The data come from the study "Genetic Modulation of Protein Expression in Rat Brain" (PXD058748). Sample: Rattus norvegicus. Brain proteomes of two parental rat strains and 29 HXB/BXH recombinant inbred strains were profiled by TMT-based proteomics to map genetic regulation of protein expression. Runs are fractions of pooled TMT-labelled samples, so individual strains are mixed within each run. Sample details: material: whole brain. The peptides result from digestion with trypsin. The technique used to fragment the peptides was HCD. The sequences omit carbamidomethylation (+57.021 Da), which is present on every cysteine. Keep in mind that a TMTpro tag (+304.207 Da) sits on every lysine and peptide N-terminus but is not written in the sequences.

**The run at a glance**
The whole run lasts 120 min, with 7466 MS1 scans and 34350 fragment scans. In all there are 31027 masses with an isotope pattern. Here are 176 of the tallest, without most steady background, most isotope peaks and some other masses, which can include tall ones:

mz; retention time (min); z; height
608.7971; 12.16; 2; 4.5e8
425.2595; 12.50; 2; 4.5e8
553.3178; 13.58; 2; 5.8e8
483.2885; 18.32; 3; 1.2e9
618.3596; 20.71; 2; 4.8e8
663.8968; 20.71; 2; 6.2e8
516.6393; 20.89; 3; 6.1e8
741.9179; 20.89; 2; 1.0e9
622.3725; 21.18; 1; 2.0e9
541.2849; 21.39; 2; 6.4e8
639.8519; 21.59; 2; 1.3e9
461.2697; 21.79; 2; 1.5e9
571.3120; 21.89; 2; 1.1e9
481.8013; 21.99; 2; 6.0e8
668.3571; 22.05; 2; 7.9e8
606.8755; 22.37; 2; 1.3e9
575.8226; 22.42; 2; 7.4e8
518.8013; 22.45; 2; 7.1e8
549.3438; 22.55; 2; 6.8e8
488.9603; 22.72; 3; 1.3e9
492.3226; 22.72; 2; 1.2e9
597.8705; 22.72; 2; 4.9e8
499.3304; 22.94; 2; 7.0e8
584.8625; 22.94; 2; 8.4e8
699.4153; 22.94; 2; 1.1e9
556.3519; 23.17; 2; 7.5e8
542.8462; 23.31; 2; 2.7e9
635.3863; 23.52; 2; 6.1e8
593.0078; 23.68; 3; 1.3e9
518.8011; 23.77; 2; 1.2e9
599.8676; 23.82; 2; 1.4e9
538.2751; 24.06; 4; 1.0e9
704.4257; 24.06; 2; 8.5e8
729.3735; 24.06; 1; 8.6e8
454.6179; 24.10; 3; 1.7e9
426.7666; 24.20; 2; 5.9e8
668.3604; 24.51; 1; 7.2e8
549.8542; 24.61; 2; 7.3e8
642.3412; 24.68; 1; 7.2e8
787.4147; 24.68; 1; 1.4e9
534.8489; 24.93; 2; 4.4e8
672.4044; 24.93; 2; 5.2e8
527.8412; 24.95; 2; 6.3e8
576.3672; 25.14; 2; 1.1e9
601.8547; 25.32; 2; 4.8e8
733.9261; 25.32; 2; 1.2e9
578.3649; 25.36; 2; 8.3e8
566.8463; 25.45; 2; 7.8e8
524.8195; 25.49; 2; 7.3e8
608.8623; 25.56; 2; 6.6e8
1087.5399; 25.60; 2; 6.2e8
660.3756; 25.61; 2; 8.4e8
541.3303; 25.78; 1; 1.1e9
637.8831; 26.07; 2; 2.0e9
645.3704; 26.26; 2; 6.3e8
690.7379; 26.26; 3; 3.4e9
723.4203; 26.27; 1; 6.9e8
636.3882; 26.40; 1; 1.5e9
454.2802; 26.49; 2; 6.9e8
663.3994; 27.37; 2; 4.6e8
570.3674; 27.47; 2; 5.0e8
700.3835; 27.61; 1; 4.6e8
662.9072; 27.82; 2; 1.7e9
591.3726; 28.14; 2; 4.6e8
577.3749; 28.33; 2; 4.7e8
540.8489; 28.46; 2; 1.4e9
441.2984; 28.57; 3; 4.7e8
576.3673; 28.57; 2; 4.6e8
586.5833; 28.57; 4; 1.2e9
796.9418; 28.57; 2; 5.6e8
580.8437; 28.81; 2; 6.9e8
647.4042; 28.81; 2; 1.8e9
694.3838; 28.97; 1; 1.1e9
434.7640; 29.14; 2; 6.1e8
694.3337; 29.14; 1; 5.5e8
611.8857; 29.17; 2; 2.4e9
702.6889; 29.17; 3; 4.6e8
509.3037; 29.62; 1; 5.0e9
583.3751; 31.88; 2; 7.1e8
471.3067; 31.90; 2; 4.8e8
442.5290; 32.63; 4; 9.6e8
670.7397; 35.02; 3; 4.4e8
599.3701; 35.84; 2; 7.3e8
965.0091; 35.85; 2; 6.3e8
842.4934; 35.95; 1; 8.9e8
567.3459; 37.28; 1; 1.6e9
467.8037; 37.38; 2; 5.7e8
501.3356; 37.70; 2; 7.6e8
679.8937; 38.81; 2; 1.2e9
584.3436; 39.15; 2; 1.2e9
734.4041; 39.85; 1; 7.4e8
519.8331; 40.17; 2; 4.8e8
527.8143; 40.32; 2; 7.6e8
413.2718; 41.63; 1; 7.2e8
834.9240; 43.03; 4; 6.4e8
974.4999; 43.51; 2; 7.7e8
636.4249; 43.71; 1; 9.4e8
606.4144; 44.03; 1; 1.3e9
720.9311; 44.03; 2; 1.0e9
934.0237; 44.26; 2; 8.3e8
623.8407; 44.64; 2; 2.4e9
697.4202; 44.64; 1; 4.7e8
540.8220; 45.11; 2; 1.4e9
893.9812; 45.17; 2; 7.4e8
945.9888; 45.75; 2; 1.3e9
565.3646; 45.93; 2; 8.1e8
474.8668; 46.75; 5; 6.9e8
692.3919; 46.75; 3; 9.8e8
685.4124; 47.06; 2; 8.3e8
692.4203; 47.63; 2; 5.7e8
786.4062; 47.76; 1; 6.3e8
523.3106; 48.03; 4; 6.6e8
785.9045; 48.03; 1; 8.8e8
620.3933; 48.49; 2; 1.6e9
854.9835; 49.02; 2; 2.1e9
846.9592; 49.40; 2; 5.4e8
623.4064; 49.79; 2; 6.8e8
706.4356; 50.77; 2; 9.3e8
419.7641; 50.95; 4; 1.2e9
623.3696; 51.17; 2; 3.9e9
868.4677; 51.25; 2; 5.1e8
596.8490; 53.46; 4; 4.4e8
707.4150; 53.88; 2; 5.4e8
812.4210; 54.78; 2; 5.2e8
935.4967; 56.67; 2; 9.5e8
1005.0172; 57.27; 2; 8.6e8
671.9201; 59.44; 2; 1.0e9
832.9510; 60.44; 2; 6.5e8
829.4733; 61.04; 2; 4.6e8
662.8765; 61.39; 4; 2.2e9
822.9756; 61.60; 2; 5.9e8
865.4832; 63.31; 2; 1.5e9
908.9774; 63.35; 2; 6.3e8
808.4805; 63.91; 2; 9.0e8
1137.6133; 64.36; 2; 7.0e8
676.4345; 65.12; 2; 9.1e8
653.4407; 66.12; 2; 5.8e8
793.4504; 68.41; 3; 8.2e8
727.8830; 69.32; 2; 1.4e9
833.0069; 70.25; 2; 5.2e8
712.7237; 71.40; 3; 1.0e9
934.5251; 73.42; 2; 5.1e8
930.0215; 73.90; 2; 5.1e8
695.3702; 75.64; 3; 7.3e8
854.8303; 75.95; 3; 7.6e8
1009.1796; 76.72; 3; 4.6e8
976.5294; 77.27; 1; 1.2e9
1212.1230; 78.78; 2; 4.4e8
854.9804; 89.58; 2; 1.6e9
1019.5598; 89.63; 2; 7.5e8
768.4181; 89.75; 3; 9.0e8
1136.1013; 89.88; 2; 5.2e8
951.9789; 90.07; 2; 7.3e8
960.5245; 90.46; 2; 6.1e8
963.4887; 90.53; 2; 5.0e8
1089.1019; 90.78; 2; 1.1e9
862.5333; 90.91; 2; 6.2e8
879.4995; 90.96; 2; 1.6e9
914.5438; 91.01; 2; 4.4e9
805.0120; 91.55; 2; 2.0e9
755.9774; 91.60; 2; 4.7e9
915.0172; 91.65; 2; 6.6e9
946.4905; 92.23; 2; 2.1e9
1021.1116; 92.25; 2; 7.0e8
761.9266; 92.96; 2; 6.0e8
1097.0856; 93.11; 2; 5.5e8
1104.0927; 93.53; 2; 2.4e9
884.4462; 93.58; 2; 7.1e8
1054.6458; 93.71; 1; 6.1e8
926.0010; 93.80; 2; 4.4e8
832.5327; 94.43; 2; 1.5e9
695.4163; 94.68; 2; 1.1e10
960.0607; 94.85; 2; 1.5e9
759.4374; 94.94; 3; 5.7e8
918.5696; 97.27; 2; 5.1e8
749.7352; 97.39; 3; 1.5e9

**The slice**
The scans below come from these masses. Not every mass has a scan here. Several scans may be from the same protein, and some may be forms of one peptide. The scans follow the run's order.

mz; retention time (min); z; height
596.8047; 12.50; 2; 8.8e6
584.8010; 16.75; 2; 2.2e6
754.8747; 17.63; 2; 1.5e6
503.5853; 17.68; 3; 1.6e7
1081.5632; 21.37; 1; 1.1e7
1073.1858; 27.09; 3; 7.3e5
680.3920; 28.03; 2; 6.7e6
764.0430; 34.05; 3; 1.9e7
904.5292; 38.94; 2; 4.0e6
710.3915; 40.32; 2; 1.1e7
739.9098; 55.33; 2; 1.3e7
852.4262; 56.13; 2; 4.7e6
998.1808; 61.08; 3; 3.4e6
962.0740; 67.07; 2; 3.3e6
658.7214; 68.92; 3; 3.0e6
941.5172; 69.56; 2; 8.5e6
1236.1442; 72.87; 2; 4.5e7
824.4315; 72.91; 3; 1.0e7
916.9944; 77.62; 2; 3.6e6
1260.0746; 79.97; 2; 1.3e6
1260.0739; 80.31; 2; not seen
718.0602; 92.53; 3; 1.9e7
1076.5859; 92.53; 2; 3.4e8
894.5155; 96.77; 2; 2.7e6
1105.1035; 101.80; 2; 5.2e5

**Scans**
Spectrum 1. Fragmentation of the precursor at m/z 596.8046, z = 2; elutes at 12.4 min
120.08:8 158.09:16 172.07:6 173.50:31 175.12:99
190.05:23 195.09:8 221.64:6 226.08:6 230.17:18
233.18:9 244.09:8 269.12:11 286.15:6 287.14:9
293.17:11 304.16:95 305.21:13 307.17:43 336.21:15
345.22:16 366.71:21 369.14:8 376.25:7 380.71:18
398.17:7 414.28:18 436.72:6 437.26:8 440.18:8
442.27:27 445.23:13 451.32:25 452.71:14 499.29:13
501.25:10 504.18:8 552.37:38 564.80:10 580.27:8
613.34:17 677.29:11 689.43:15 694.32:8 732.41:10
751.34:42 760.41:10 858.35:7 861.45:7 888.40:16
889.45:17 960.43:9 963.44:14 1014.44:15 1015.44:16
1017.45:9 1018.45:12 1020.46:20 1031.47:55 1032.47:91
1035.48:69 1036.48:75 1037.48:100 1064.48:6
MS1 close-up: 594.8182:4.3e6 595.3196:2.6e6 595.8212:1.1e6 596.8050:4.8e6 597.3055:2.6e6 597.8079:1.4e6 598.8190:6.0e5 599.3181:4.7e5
Assigned peaks: 120.08 Imm-F, 158.09 y1-NH3, 175.12 y1, 286.15 y2-H2O, 287.14 y2-NH3, 304.16 y2, 305.21 tag ion, 380.71 b4^2, 414.28 a1, 436.72 b5-NH3^2, 442.27 b1, 445.23 b5^2, 499.29 b2, 580.27 y4, 613.34 b3, 677.29 y5-NH3, 694.32 y5, 732.41 a4, 751.34 y6, 760.41 b4, 861.45 a5, 889.45 b5
Matches:
#1 HGNFEER: confident
Protein: Liprin-alpha-3 (Ppfia3, Q91Z79)

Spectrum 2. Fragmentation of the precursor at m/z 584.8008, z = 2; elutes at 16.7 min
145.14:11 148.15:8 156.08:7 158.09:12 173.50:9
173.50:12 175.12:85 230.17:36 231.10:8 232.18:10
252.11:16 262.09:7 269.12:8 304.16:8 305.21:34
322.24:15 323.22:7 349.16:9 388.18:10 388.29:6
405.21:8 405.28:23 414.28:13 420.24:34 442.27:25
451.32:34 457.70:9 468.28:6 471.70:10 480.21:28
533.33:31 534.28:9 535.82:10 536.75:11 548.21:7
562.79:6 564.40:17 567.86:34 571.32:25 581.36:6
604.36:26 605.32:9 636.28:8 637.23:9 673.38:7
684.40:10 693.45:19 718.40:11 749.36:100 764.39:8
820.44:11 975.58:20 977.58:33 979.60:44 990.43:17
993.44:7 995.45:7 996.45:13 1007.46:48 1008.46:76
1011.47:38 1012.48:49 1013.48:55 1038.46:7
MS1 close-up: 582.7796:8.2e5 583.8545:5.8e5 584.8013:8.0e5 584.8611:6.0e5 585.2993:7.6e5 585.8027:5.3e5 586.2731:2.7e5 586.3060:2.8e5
Assigned peaks: 158.09 y1-NH3, 175.12 y1, 304.16 y2, 305.21 tag ion, 388.18 y3-NH3, 405.21 y3, 420.24 b1, 533.33 b2, 548.21 y4-NH3, 604.36 b3, 636.28 y5, 749.36 y6, 764.39 b4
Matches:
#1 DIACTER: confident
Protein: GDNF family receptor alpha-1 (Gfra1, Q62997)

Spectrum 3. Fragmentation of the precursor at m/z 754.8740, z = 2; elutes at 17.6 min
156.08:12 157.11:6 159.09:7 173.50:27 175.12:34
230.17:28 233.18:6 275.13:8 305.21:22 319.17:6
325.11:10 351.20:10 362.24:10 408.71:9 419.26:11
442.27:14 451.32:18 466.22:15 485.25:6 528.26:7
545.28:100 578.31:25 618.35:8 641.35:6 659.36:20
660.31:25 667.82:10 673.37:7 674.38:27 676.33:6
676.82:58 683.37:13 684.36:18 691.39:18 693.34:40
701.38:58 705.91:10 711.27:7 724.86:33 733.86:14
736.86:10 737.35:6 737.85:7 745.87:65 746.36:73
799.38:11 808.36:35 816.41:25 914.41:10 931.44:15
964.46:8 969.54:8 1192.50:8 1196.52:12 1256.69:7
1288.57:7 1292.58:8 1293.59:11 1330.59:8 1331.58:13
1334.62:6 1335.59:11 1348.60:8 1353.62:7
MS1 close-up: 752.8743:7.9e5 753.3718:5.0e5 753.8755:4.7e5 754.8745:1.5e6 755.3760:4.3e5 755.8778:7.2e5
Assigned peaks: 157.11 y1-H2O, 159.09 Imm-W, 175.12 y1, 305.21 tag ion, 351.20 y5^2, 362.24 b1, 408.71 y6^2, 466.22 y7^2, 528.26 y4-NH3, 545.28 y4, 578.31 b3, 667.82 b9^2, 683.37 y5-H2O, 684.36 y5-NH3, 693.34 b4, 701.38 y5, 745.87 precursor-H2O^2, 746.36 precursor-NH3^2, 799.38 y6-NH3, 808.36 b5, 816.41 y6, 914.41 y7-NH3, 931.44 y7, 964.46 b6, 1334.62 b9
Matches:
#1 GTDDDRPSWR: confident
Protein: Eukaryotic translation initiation factor 3 subunit A (Eif3a, Q1JU68)

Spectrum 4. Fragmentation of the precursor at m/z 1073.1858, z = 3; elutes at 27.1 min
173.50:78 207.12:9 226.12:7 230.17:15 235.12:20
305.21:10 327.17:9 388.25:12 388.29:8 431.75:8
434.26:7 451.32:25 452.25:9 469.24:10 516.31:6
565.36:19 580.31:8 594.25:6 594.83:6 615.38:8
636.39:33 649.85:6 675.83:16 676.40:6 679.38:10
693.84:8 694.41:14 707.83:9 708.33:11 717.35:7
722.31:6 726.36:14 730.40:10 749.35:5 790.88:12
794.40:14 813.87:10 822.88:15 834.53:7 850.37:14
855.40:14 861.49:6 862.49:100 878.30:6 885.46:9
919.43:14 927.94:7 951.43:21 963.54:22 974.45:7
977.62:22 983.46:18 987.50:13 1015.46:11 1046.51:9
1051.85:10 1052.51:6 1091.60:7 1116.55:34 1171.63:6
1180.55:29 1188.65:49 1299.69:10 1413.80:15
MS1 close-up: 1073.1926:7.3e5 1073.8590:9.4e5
Assigned peaks: 207.12 internal PH-CO, 226.12 internal QP, 235.12 internal PH, 305.21 tag ion, 327.17 internal PQT, 431.75 y5^2, 451.32 y1, 452.25 b1, 516.31 b2-CH4SO, 565.36 y2, 580.31 b2, 594.25 internal PHTEE, 594.83 y8^2, 615.38 b3-CH4SO, 649.85 y9-H2O^2, 676.40 y3-H2O, 679.38 b3, 694.41 y3, 707.83 b9^2, 708.33 b9^2 iso1, 722.31 internal PHTEEQ, 730.40 b4-CH4SO, 749.35 b10-H2O^2, 794.40 b4, 813.87 b11-H2O^2, 822.88 b11^2, 862.49 y5, 951.43 b13^2, 963.54 y6, 987.50 b6-CH4SO, 1015.46 b14^2, 1051.85 precursor-CH4SO^3, 1091.60 y7, 1116.55 b7-CH4SO, 1171.63 y8-NH3, 1180.55 b7, 1188.65 y8, 1299.69 y9-NH3
Matches:
#1 M[Oxidation]QVDQEEPHTEEQQPQTPAENK: confident
Protein: Heat shock 70 kDa protein 4 (Hspa4, O88600)

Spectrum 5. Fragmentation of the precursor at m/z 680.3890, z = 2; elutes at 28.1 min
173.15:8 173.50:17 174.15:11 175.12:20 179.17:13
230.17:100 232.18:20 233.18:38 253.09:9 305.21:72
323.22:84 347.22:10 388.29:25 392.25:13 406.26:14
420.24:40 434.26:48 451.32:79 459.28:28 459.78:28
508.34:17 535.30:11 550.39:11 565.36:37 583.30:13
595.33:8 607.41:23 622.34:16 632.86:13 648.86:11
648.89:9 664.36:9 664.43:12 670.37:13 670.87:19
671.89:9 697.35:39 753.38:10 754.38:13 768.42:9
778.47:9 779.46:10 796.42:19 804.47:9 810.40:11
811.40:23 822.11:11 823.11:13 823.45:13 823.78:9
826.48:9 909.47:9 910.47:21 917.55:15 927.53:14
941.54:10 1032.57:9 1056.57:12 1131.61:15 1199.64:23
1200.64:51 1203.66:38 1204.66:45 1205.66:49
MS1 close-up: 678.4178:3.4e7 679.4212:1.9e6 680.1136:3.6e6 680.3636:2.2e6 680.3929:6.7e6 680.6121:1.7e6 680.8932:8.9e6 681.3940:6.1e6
Assigned peaks: 305.21 tag ion, 406.26 a1, 434.26 b1, 451.32 y1, 535.30 b2, 550.39 y2, 607.41 y3, 622.34 b3, 753.38 b4, 810.40 b5, 909.47 b6
Matches:
#1 ETSMGVK: fairly confident
Protein: Isoform 4 of Adhesion G protein-coupled receptor L3 (Adgrl3, Q9Z173-4) (or a close relative)

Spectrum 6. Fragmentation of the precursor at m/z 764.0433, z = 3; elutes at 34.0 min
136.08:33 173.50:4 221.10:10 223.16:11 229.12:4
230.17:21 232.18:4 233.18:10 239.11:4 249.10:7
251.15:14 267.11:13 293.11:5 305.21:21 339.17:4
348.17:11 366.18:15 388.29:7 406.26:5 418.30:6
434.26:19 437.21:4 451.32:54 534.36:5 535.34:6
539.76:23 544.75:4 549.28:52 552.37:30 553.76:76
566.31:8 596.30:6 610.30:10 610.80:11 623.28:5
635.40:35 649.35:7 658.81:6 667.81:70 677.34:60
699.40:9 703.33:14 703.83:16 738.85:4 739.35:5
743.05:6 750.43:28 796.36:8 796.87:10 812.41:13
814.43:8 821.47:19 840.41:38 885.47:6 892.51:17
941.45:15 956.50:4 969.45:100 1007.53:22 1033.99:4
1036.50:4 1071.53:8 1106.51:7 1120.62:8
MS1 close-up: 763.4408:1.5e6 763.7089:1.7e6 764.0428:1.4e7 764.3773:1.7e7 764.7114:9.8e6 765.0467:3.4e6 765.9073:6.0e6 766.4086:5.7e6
Assigned peaks: 136.08 Imm-Y, 223.16 internal HL-CO, 229.12 internal LD, 239.11 internal EH-CO, 249.10 internal EH-H2O, 251.15 internal HL, 267.11 internal EH, 293.11 internal YE, 305.21 tag ion, 366.18 internal HLD, 406.26 a1, 434.26 b1, 437.21 internal HLDA, 451.32 y1, 534.36 y2-H2O, 535.34 y2-NH3, 544.75 b6-H2O^2, 549.28 b2, 552.37 y2, 553.76 b6^2, 610.30 b7^2, 610.80 b7^2 iso1, 635.40 y3-CH4SO, 649.35 a3, 658.81 b8-H2O^2, 667.81 b8^2, 677.34 b3, 699.40 y3, 703.33 b9^2, 703.83 b9^2 iso1, 738.85 b10^2, 739.35 b10^2 iso1, 750.43 y4-CH4SO, 796.36 b11^2, 796.87 b11^2 iso1, 812.41 a4, 814.43 y4, 821.47 y5-CH4SO, 840.41 b4, 885.47 y5, 892.51 y6-CH4SO, 941.45 a5, 956.50 y6, 969.45 b5, 1007.53 y7-CH4SO, 1071.53 y7, 1106.51 b6, 1120.62 y8-CH4SO
Matches:
#1 EDQYEHLDAADM[Oxidation]TK: confident
Protein: Heat shock 70 kDa protein 4 (Hspa4, O88600)

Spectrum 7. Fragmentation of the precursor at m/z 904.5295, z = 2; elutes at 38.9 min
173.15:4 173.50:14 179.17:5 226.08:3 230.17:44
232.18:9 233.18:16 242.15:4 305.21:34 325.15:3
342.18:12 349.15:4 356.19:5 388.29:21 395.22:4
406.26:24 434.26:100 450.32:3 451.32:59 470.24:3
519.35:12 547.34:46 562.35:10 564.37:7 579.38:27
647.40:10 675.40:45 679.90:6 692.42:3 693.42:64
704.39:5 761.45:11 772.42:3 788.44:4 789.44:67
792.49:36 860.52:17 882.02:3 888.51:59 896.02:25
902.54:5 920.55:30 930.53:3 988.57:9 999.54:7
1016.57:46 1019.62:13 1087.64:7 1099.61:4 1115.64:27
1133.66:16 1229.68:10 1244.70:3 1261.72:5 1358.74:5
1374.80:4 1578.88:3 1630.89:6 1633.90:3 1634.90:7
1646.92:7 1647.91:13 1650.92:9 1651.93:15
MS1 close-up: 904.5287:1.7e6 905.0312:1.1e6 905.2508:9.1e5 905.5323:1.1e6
Assigned peaks: 242.15 internal LQ, 305.21 tag ion, 342.18 internal QNV, 356.19 internal LQN, 406.26 a1, 434.26 b1, 451.32 y1, 470.24 internal QNVQ, 519.35 a2, 547.34 b2, 562.35 y2-NH3, 579.38 y2, 647.40 a3, 675.40 b3, 693.42 y3, 761.45 a4, 772.42 b4-NH3, 789.44 b4, 792.49 y4, 860.52 a5, 888.51 b5, 896.02 precursor-NH3^2, 920.55 y5, 988.57 a6, 999.54 b6-NH3, 1016.57 b6, 1019.62 y6, 1087.64 a7, 1115.64 b7, 1133.66 y7, 1229.68 b8, 1244.70 y8-NH3, 1261.72 y8, 1374.80 y9
Matches:
#1 ELQNVQVNQK: confident
Protein: Inositol-trisphosphate 3-kinase B (Itpkb, P42335)

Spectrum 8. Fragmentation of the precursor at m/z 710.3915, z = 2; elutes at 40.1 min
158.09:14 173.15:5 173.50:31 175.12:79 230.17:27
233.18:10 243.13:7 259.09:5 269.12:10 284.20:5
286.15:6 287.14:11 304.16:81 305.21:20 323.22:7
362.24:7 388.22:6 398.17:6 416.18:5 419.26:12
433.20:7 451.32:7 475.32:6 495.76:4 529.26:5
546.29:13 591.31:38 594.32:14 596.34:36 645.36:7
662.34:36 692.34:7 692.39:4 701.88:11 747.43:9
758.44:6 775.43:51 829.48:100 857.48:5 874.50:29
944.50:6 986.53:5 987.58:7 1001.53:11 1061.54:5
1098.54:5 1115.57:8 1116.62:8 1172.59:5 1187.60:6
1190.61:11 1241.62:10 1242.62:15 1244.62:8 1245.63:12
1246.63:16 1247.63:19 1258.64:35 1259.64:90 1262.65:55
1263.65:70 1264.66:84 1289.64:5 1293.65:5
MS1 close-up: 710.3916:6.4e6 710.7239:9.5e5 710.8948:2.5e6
Assigned peaks: 158.09 y1-NH3, 175.12 y1, 243.13 internal LE, 259.09 internal EE, 284.20 internal ALV, 286.15 y2-H2O, 287.14 y2-NH3, 304.16 y2, 305.21 tag ion, 416.18 y3-NH3, 419.26 b1, 433.20 y3, 529.26 y4-NH3, 546.29 y4, 591.31 b3, 645.36 y5, 662.34 b4, 701.88 precursor-NH3^2, 747.43 a5, 758.44 y6, 775.43 b5, 829.48 y7, 874.50 b6, 944.50 y8, 987.58 b7, 1001.53 y9, 1116.62 b8
Matches:
#1 NGDALVLEER: confident
Protein: Contactin-3 (Cntn3, Q62682)
Likely also present: EEELQGALAR (2+), giving 692.34 b3, 857.48 y8, 986.53 y9, 1061.54 b7

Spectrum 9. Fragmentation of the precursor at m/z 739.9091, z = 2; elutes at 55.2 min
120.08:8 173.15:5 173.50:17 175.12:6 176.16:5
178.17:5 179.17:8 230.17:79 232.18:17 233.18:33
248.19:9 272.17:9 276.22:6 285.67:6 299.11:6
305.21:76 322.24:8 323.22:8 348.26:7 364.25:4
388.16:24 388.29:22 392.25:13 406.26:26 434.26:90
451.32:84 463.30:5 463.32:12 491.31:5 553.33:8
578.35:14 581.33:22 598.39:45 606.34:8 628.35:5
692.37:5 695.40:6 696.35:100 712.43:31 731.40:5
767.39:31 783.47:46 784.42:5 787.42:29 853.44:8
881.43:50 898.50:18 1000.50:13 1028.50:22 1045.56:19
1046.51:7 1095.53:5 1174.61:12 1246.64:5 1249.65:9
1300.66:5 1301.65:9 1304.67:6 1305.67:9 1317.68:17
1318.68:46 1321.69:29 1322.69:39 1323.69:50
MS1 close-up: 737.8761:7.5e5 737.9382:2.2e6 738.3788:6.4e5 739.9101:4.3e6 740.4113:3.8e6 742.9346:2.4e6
Assigned peaks: 120.08 Imm-F, 305.21 tag ion, 406.26 a1, 434.26 b1, 451.32 y1, 553.33 a2, 581.33 b2, 598.39 y2, 695.40 y3-NH3, 696.35 b3, 712.43 y3, 731.40 precursor-NH3^2, 767.39 b4, 783.47 y4, 853.44 a5, 881.43 b5, 898.50 y5, 1000.50 a6, 1028.50 b6, 1045.56 y6
Matches:
#1 EFDANFK: confident
Protein: Large ribosomal subunit protein mL45 (Mrpl45, A0A8I5ZTB9)

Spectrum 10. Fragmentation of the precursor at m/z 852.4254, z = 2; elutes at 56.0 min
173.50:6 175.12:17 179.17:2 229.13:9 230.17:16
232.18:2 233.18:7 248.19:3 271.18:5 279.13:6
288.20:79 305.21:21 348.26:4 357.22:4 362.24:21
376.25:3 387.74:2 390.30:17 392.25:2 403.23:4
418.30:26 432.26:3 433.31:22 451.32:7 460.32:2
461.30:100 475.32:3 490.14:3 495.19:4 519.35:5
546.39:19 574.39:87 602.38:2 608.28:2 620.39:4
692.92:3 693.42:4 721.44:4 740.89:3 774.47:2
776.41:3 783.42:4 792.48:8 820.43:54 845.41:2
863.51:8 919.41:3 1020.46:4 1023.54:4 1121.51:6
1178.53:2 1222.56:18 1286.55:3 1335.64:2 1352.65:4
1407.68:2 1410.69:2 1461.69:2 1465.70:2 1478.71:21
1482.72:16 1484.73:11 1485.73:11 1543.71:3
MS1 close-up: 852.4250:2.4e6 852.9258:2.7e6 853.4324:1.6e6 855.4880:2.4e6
Assigned peaks: 175.12 y1, 271.18 y2-NH3, 288.20 y2, 305.21 tag ion, 390.30 a1, 403.23 y3, 418.30 b1, 519.35 b2, 602.38 b3-H2O, 620.39 b3, 721.44 b4, 774.47 b5-H2O, 792.48 b5, 820.43 precursor-CH4SO^2, 863.51 b6, 919.41 y8-CH4SO, 1020.46 y9-CH4SO, 1023.54 b7, 1121.51 y10-CH4SO, 1222.56 y11-CH4SO, 1286.55 y11, 1352.65 b10-CH4SO
Matches:
#1 ITTTAACM[Oxidation]MDLR: tentative
#2 ITTTAACMM[Oxidation]DLR: tentative
Protein: Gamma-aminobutyric acid receptor subunit beta-3 (Gabrb3, P63079) (or a close relative)

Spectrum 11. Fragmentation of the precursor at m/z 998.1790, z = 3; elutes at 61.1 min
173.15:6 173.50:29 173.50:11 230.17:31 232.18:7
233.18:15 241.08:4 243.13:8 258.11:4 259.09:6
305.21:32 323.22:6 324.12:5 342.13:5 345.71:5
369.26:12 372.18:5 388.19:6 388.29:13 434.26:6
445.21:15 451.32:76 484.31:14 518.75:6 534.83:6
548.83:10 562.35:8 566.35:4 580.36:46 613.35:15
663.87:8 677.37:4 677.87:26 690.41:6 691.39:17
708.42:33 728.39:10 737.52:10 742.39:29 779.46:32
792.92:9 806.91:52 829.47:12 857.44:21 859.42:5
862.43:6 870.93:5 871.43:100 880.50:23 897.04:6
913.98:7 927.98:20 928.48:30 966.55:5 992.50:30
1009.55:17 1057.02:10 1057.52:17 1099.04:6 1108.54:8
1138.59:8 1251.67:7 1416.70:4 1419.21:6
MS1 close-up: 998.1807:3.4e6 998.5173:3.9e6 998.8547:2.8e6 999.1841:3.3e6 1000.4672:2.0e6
Assigned peaks: 241.08 internal EE-H2O, 243.13 internal EL, 258.11 internal QE, 259.09 internal EE, 305.21 tag ion, 345.71 y3-H2O^2, 369.26 b1^2, 372.18 internal EEL, 451.32 y1, 484.31 b3^2, 548.83 b4^2, 562.35 y2-H2O, 580.36 y2, 613.35 b5^2, 677.87 b6^2, 690.41 y3-H2O, 691.39 y3-NH3, 708.42 y3, 737.52 b1, 742.39 b7^2, 779.46 y4, 806.91 b8^2, 862.43 b9-H2O^2, 871.43 b9^2, 880.50 y5, 927.98 b10^2, 928.48 b10^2 iso1, 992.50 b11^2, 1009.55 y6, 1057.02 b12^2, 1057.52 b12^2 iso1, 1099.04 b13-NH3^2, 1138.59 y7, 1251.67 y8
Matches:
#1 KTEEEEEEELEETAQEK: confident
Protein: U3 small nucleolar RNA-interacting protein 2 (Rrp9, F7EPW8)

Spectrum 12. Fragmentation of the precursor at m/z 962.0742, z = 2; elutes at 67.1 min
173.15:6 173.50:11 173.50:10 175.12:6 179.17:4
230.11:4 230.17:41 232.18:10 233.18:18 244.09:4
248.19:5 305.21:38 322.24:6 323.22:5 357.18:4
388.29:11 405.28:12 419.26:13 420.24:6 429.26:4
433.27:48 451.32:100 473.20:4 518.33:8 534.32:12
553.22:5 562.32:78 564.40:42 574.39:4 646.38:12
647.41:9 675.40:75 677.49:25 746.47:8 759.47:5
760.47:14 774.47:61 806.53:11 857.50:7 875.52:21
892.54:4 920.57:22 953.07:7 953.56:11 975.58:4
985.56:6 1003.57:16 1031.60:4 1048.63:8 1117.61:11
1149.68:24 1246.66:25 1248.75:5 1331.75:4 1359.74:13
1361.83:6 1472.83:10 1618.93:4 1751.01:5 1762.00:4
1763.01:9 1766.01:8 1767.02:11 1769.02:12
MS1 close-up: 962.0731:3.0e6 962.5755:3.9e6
Assigned peaks: 230.11 internal TQ, 244.09 internal NE, 305.21 tag ion, 357.18 internal NEL, 405.28 a1, 433.27 b1, 451.32 y1, 473.20 internal TQNE, 534.32 a2, 562.32 b2, 564.40 y2, 647.41 a3, 675.40 b3, 677.49 y3, 746.47 a4, 774.47 b4, 806.53 y4, 857.50 b5-H2O, 875.52 b5, 920.57 y5, 953.07 precursor-H2O^2, 953.56 precursor-NH3^2, 975.58 a6, 985.56 b6-H2O, 1003.57 b6, 1031.60 y6-NH3, 1048.63 y6, 1117.61 b7, 1149.68 y7, 1246.66 b8, 1248.75 y8, 1331.75 a9, 1359.74 b9, 1361.83 y9, 1472.83 b10
Matches:
#1 QELVTQNELLK: confident
Protein: TNFAIP3-interacting protein 1 (Tnip1, A6HEJ9)

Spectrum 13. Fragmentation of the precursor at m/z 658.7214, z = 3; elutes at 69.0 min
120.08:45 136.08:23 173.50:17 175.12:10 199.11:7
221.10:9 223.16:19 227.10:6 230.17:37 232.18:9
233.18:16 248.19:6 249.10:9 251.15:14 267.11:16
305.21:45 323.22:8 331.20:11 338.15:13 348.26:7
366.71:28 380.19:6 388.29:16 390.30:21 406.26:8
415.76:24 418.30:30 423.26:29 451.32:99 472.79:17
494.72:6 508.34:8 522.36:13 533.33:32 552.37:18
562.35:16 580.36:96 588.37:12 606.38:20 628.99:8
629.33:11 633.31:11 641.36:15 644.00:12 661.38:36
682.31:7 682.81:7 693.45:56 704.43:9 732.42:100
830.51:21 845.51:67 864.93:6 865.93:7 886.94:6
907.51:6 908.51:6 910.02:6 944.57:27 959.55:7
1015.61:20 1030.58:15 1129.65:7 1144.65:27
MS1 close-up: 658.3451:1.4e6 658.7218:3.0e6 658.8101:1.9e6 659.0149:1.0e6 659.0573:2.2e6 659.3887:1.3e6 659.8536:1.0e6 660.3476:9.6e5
Assigned peaks: 223.16 internal HI-CO, 249.10 internal EH-H2O, 251.15 internal HI, 267.11 internal EH, 305.21 tag ion, 338.15 internal AEH, 380.19 internal EHI, 390.30 a1, 415.76 y4^2, 418.30 b1, 451.32 y1, 533.33 b2, 562.35 y2-H2O, 580.36 y2, 641.36 b9^2, 661.38 b3, 693.45 y3, 704.43 a4, 732.42 b4, 830.51 y4, 845.51 b5, 944.57 b6, 959.55 y5, 1015.61 b7, 1030.58 y6, 1129.65 y7, 1144.65 b8
Matches:
#1 LDQALVAEHIEK: confident
Protein: RAS guanyl-releasing protein 2 (Rasgrp2, P0C643)

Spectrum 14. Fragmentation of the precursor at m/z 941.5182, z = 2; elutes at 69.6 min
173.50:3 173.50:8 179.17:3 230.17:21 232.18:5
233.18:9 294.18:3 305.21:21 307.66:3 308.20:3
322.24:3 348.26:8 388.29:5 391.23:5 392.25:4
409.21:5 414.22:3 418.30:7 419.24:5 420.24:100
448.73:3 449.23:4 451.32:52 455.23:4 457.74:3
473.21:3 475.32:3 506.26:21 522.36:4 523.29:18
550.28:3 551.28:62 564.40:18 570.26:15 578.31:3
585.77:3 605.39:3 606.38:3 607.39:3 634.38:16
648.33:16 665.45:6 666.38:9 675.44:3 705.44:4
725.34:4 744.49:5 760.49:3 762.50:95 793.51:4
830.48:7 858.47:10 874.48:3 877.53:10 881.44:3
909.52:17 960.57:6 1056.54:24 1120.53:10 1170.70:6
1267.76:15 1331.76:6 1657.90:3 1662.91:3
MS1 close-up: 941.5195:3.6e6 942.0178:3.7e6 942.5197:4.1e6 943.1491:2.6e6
Assigned peaks: 305.21 tag ion, 308.20 internal PPL, 392.25 a1, 420.24 b1, 451.32 y1, 455.23 internal PPLM[Oxidation], 473.21 internal PLM[Oxidation]D, 523.29 a2, 551.28 b2, 564.40 y2, 570.26 internal PPLM[Oxidation]D, 634.38 y9-CH4SO^2, 648.33 b3, 665.45 y3, 666.38 y9^2, 744.49 y4-H2O, 762.50 y4, 830.48 a5, 858.47 b5, 877.53 y5, 909.52 precursor-CH4SO^2, 960.57 y6-CH4SO, 1056.54 b7-CH4SO, 1120.53 b7, 1170.70 y8-CH4SO, 1267.76 y9-CH4SO, 1331.76 y9
Matches:
#1 DMPPLM[Oxidation]DPTLK: confident
Protein: glutathione transferase (Gstt3, A0A8I6GKZ0)

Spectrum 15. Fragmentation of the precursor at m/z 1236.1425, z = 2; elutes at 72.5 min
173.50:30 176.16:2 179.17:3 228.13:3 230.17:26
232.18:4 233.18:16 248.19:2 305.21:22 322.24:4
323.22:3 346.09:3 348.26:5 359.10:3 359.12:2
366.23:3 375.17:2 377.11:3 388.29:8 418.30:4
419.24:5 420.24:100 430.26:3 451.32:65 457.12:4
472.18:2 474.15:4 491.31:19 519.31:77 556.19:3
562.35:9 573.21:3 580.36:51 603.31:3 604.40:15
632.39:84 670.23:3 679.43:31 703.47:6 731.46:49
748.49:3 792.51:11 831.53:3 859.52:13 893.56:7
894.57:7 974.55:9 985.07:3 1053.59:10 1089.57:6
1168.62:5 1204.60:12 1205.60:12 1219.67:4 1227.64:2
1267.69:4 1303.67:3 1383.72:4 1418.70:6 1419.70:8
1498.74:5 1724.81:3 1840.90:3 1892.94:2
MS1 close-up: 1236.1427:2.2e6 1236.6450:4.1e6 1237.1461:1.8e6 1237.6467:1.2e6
Assigned peaks: 228.13 internal VQ, 305.21 tag ion, 346.09 internal DDD, 359.10 internal DCT-H2O, 359.12 internal QDD, 375.17 internal CTL, 377.11 internal DCT, 420.24 b1, 451.32 y1, 474.15 internal QDDD, 491.31 a2, 519.31 b2, 562.35 y2-H2O, 580.36 y2, 604.40 a3, 632.39 b3, 679.43 y3, 703.47 a4, 731.46 b4, 792.51 y4, 831.53 a5, 859.52 b5, 893.56 y5, 894.57 y5 iso1, 974.55 b6, 1053.59 y6, 1089.57 b7, 1168.62 y7, 1204.60 b8, 1205.60 b8 iso1, 1227.64 precursor-NH3^2, 1267.69 y8, 1303.67 b9, 1418.70 b10, 1419.70 b10 iso1
Matches:
#1 DVIVQDDDVDCTLVEK: confident
Protein: Protein kinase C gamma type (Prkcg, P63319)

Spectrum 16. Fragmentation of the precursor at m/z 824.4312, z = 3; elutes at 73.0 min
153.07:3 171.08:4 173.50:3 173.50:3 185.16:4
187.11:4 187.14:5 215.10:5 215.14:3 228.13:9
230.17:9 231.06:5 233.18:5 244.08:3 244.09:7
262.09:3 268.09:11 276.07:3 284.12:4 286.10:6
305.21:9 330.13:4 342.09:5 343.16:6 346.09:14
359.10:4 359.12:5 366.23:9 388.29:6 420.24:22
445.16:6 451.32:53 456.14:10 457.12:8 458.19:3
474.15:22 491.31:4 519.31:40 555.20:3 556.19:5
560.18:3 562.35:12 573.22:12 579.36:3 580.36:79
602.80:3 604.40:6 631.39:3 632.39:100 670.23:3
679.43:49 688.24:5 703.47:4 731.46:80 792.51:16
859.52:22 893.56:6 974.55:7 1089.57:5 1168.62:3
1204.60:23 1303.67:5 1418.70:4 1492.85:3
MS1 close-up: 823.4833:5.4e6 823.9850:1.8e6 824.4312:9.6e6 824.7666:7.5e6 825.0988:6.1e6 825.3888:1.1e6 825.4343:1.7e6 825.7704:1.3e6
The same neutral mass as scan 15, in a different charge state and at about the same time. Shared peaks include scan 15's b9, b10, y1, y2, y3, y4, y5 and y7.
Assigned peaks: 187.11 internal DV-CO, 187.14 internal TL-CO, 215.10 internal DV, 215.14 internal TL, 228.13 internal VQ, 231.06 internal DD, 244.08 internal CT-H2O, 244.09 internal QD, 262.09 internal CT, 276.07 internal DC, 305.21 tag ion, 330.13 internal DDV, 343.16 internal VQD, 346.09 internal DDD, 359.12 internal QDD, 420.24 b1, 445.16 internal DDDV, 451.32 y1, 458.19 internal VQDD, 474.15 internal QDDD, 491.31 a2, 519.31 b2, 562.35 y2-H2O, 580.36 y2, 604.40 a3, 632.39 b3, 679.43 y3, 703.47 a4, 731.46 b4, 792.51 y4, 859.52 b5, 893.56 y5, 974.55 b6, 1089.57 b7, 1168.62 y7, 1204.60 b8, 1303.67 b9, 1418.70 b10
Matches:
#1 DVIVQDDDVDCTLVEK: confident
Protein: Protein kinase C gamma type (Prkcg, P63319)

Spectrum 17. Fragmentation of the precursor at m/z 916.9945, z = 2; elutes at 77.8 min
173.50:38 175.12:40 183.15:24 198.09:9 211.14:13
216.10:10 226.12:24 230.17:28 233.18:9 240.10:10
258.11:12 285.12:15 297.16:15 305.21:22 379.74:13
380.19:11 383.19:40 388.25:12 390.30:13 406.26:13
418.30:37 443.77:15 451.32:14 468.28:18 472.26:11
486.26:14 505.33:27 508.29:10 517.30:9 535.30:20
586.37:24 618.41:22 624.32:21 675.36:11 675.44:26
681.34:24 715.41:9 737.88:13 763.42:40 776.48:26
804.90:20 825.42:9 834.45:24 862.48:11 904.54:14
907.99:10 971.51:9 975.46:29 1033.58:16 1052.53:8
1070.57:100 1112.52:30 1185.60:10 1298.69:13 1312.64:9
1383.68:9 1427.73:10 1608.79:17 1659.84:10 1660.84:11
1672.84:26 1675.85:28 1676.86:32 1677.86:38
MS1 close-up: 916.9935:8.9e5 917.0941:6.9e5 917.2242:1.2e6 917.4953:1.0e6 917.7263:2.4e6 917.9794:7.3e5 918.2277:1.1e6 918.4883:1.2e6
Assigned peaks: 175.12 y1, 305.21 tag ion, 406.26 b1, 486.26 b6^2, 517.30 b2-H2O, 535.30 b2, 586.37 y5, 624.32 b8^2, 681.34 b9^2, 715.41 y6, 737.88 b10^2, 763.42 b4, 834.45 b5, 862.48 y7, 907.99 precursor-H2O^2, 971.51 b6, 1070.57 y9, 1185.60 y10, 1298.69 y11, 1427.73 y12
Matches:
#1 TELDAHFENLLAR: confident
Protein: Endophilin-B2 (Sh3glb2, Q5PPJ9)

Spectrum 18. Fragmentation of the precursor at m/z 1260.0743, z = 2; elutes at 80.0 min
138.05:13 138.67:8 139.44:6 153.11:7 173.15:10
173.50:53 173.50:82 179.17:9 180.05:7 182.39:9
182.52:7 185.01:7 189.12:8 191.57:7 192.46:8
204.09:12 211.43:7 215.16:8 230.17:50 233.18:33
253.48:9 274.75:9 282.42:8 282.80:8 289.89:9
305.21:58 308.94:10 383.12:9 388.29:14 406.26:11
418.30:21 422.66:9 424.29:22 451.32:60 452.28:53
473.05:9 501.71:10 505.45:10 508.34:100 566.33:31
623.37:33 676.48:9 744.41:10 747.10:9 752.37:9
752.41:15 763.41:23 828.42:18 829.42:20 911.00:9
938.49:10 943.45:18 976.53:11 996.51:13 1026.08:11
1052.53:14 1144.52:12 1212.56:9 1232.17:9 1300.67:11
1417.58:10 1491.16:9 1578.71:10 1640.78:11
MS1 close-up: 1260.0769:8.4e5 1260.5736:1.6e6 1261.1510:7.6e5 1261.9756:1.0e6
Assigned peaks: 305.21 tag ion, 424.29 a1, 451.32 y1, 452.28 b1, 508.34 y2, 566.33 b2, 623.37 y3, 752.41 y4, 828.42 b4, 938.49 y5, 943.45 b5, 1052.53 y7, 1144.52 b8, 1212.56 y8
Matches:
#1 FNFDDGGSYCGGWEDGK: confident
Protein: Junctophilin (Jph3, D3ZWH2)

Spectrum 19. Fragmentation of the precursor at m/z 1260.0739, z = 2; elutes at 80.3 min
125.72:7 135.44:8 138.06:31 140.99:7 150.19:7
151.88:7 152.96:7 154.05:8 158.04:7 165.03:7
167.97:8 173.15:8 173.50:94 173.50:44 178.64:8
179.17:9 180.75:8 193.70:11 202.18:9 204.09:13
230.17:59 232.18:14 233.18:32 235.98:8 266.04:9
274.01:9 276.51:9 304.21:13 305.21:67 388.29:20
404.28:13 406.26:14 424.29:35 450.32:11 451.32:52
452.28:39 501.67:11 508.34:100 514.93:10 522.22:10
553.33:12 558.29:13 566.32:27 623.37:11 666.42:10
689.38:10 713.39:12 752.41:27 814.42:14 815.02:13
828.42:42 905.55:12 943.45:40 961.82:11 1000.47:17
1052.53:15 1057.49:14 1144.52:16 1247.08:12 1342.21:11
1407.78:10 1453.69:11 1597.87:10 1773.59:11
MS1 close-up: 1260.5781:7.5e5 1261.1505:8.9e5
Same precursor as scan 18 and at about the same time. Shared peaks include scan 18's b4, b5, b8, y1, y2, y3, y4 and y7.
Assigned peaks: 305.21 tag ion, 424.29 a1, 451.32 y1, 452.28 b1, 508.34 y2, 566.32 b2, 623.37 y3, 713.39 b3, 752.41 y4, 828.42 b4, 943.45 b5, 1000.47 b6, 1052.53 y7, 1057.49 b7, 1144.52 b8
Matches:
#1 FNFDDGGSYCGGWEDGK: confident
Protein: Junctophilin (Jph3, D3ZWH2)

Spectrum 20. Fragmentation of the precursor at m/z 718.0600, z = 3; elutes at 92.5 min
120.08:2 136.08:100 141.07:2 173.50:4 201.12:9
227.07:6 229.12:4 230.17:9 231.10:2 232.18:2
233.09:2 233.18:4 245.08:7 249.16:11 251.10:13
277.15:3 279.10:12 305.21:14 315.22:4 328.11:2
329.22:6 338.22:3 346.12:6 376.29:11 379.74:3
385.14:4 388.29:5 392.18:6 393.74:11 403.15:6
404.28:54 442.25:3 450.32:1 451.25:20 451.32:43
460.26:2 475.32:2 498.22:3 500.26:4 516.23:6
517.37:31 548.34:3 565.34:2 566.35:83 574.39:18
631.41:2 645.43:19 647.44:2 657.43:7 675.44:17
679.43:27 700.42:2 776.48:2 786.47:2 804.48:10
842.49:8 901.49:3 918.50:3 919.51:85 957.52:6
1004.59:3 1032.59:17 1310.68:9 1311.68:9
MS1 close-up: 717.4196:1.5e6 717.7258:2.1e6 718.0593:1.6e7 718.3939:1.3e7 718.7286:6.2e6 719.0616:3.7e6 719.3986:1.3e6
Assigned peaks: 136.08 Imm-Y, 201.12 internal DL-CO, 227.07 internal ED-H2O, 229.12 internal DL, 231.10 internal TE, 245.08 internal ED, 249.16 internal LY-CO, 251.10 internal YD-CO, 277.15 internal LY, 279.10 internal YD, 305.21 tag ion, 328.11 internal TED-H2O, 346.12 internal TED, 376.29 a1, 392.18 internal DLY, 403.15 internal GTED, 404.28 b1, 451.32 y1, 517.37 b2, 548.34 y2-H2O, 566.35 y2, 574.39 b3, 647.44 a4, 657.43 b4-H2O, 675.44 b4, 679.43 y3, 776.48 a5, 786.47 b5-H2O, 804.48 b5, 842.49 y4, 901.49 b6-H2O, 919.51 b6, 957.52 y5, 1004.59 a7, 1032.59 b7, 1310.68 b9, 1311.68 b9 iso1
Matches:
#1 VLGTEDLYDYIDK: confident
Protein: Casein kinase II subunit alpha (Csnk2a1, P19139)

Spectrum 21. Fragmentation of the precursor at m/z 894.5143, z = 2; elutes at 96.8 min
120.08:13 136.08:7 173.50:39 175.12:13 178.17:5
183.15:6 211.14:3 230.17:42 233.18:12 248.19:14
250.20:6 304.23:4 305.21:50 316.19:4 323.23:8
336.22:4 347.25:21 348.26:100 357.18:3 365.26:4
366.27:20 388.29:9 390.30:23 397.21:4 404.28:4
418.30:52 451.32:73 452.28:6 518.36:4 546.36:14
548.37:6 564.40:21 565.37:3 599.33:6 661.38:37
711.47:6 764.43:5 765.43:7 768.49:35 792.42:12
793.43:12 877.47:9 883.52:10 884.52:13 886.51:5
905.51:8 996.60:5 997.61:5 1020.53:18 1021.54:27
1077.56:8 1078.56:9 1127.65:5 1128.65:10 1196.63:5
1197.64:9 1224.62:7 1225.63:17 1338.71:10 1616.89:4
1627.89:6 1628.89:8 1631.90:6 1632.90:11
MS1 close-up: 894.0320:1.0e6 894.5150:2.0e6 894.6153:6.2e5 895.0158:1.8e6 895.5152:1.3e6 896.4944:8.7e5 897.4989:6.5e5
Assigned peaks: 120.08 Imm-F, 305.21 tag ion, 390.30 a1, 418.30 b1, 451.32 y1, 518.36 a2, 546.36 b2, 564.40 y2, 661.38 b3, 711.47 y3, 764.43 a4, 768.49 y4, 792.42 b4, 793.43 b4 iso1, 883.52 y5, 905.51 b5, 996.60 y6, 997.61 y6 iso1, 1020.53 b6, 1077.56 b7, 1078.56 b7 iso1, 1127.65 y7, 1196.63 a8, 1224.62 b8
Matches:
#1 LQDMLDGFIK: confident
Protein: Eukaryotic translation initiation factor 5 (Eif5, Q07205)

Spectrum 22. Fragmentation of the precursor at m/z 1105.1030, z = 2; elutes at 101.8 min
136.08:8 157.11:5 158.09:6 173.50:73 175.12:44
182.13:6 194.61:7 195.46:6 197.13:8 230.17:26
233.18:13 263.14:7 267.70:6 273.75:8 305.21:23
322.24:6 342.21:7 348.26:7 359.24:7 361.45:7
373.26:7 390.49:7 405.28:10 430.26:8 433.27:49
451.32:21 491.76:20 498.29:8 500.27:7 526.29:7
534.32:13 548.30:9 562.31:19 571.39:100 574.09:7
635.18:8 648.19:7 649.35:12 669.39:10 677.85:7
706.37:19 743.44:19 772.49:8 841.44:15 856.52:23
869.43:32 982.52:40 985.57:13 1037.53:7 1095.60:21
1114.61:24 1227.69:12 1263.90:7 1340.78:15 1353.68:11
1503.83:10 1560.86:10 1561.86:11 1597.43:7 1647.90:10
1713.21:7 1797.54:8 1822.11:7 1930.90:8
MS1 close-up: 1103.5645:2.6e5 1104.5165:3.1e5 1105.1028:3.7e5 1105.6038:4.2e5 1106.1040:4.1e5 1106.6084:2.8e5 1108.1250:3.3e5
Assigned peaks: 136.08 Imm-Y, 157.11 y1-H2O, 158.09 y1-NH3, 175.12 y1, 305.21 tag ion, 342.21 y3-NH3, 359.24 y3, 405.28 a1, 433.27 b1, 534.32 a2, 562.31 b2, 571.39 y5, 649.35 b3, 669.39 y6-NH3, 706.37 b4, 743.44 y7, 841.44 a5, 856.52 y8, 869.43 b5, 982.52 b6, 985.57 y9, 1095.60 b7, 1114.61 y10, 1227.69 y11, 1340.78 y12, 1353.68 b9, 1503.83 y13, 1560.86 y14, 1561.86 y14 iso1, 1647.90 y15
Matches:
#1 QESGYLIEEIGDVLLAR: confident
Protein: Rho guanine nucleotide exchange factor 1 (Arhgef1, Q9Z1I6)

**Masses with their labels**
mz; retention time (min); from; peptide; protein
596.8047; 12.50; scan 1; HGNFEER; Ppfia3
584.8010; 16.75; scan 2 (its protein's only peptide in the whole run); DIACTER; Gfra1 (rests on one peptide)
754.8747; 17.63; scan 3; GTDDDRPSWR; Eif3a
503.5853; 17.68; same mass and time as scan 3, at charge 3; GTDDDRPSWR; Eif3a
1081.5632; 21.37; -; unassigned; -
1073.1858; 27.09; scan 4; M[Oxidation]QVDQEEPHTEEQQPQTPAENK; Hspa4
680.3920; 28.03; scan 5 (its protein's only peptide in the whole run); ETSMGVK; Adgrl3 (or a close relative) (rests on one peptide)
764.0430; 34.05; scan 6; EDQYEHLDAADM[Oxidation]TK; Hspa4
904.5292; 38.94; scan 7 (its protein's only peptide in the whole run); ELQNVQVNQK; Itpkb (rests on one peptide)
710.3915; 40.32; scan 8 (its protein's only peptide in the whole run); NGDALVLEER; Cntn3 (rests on one peptide)
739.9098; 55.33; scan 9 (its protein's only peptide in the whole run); EFDANFK; Mrpl45 (rests on one peptide)
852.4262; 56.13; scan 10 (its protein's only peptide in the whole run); ITTTAACM[Oxidation]MDLR (site uncertain); Gabrb3 (or a close relative) (rests on one peptide)
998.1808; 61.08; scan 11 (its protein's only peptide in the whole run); KTEEEEEEELEETAQEK; Rrp9 (rests on one peptide)
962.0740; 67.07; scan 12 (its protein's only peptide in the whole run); QELVTQNELLK; Tnip1 (rests on one peptide)
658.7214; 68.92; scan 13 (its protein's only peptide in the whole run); LDQALVAEHIEK; Rasgrp2 (rests on one peptide)
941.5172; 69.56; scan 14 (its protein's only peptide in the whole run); DMPPLM[Oxidation]DPTLK; Gstt3 (rests on one peptide)
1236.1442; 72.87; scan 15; DVIVQDDDVDCTLVEK; Prkcg
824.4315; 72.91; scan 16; DVIVQDDDVDCTLVEK; Prkcg
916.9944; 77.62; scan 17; TELDAHFENLLAR; Sh3glb2
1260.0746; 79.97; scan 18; FNFDDGGSYCGGWEDGK; Jph3
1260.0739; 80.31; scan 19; FNFDDGGSYCGGWEDGK; Jph3
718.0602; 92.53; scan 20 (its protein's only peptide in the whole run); VLGTEDLYDYIDK; Csnk2a1 (rests on one peptide)
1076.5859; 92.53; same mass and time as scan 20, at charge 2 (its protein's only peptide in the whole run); VLGTEDLYDYIDK; Csnk2a1 (rests on one peptide)
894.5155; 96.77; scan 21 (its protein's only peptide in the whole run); LQDMLDGFIK; Eif5 (rests on one peptide)
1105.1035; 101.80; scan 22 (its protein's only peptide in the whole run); QESGYLIEEIGDVLLAR; Arhgef1 (rests on one peptide)

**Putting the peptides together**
- Scans 4 and 6: 2 peptides of Heat shock 70 kDa protein 4 (Hspa4, O88600). These scans cover residues 522-543 and 720-733 of its 840 residues.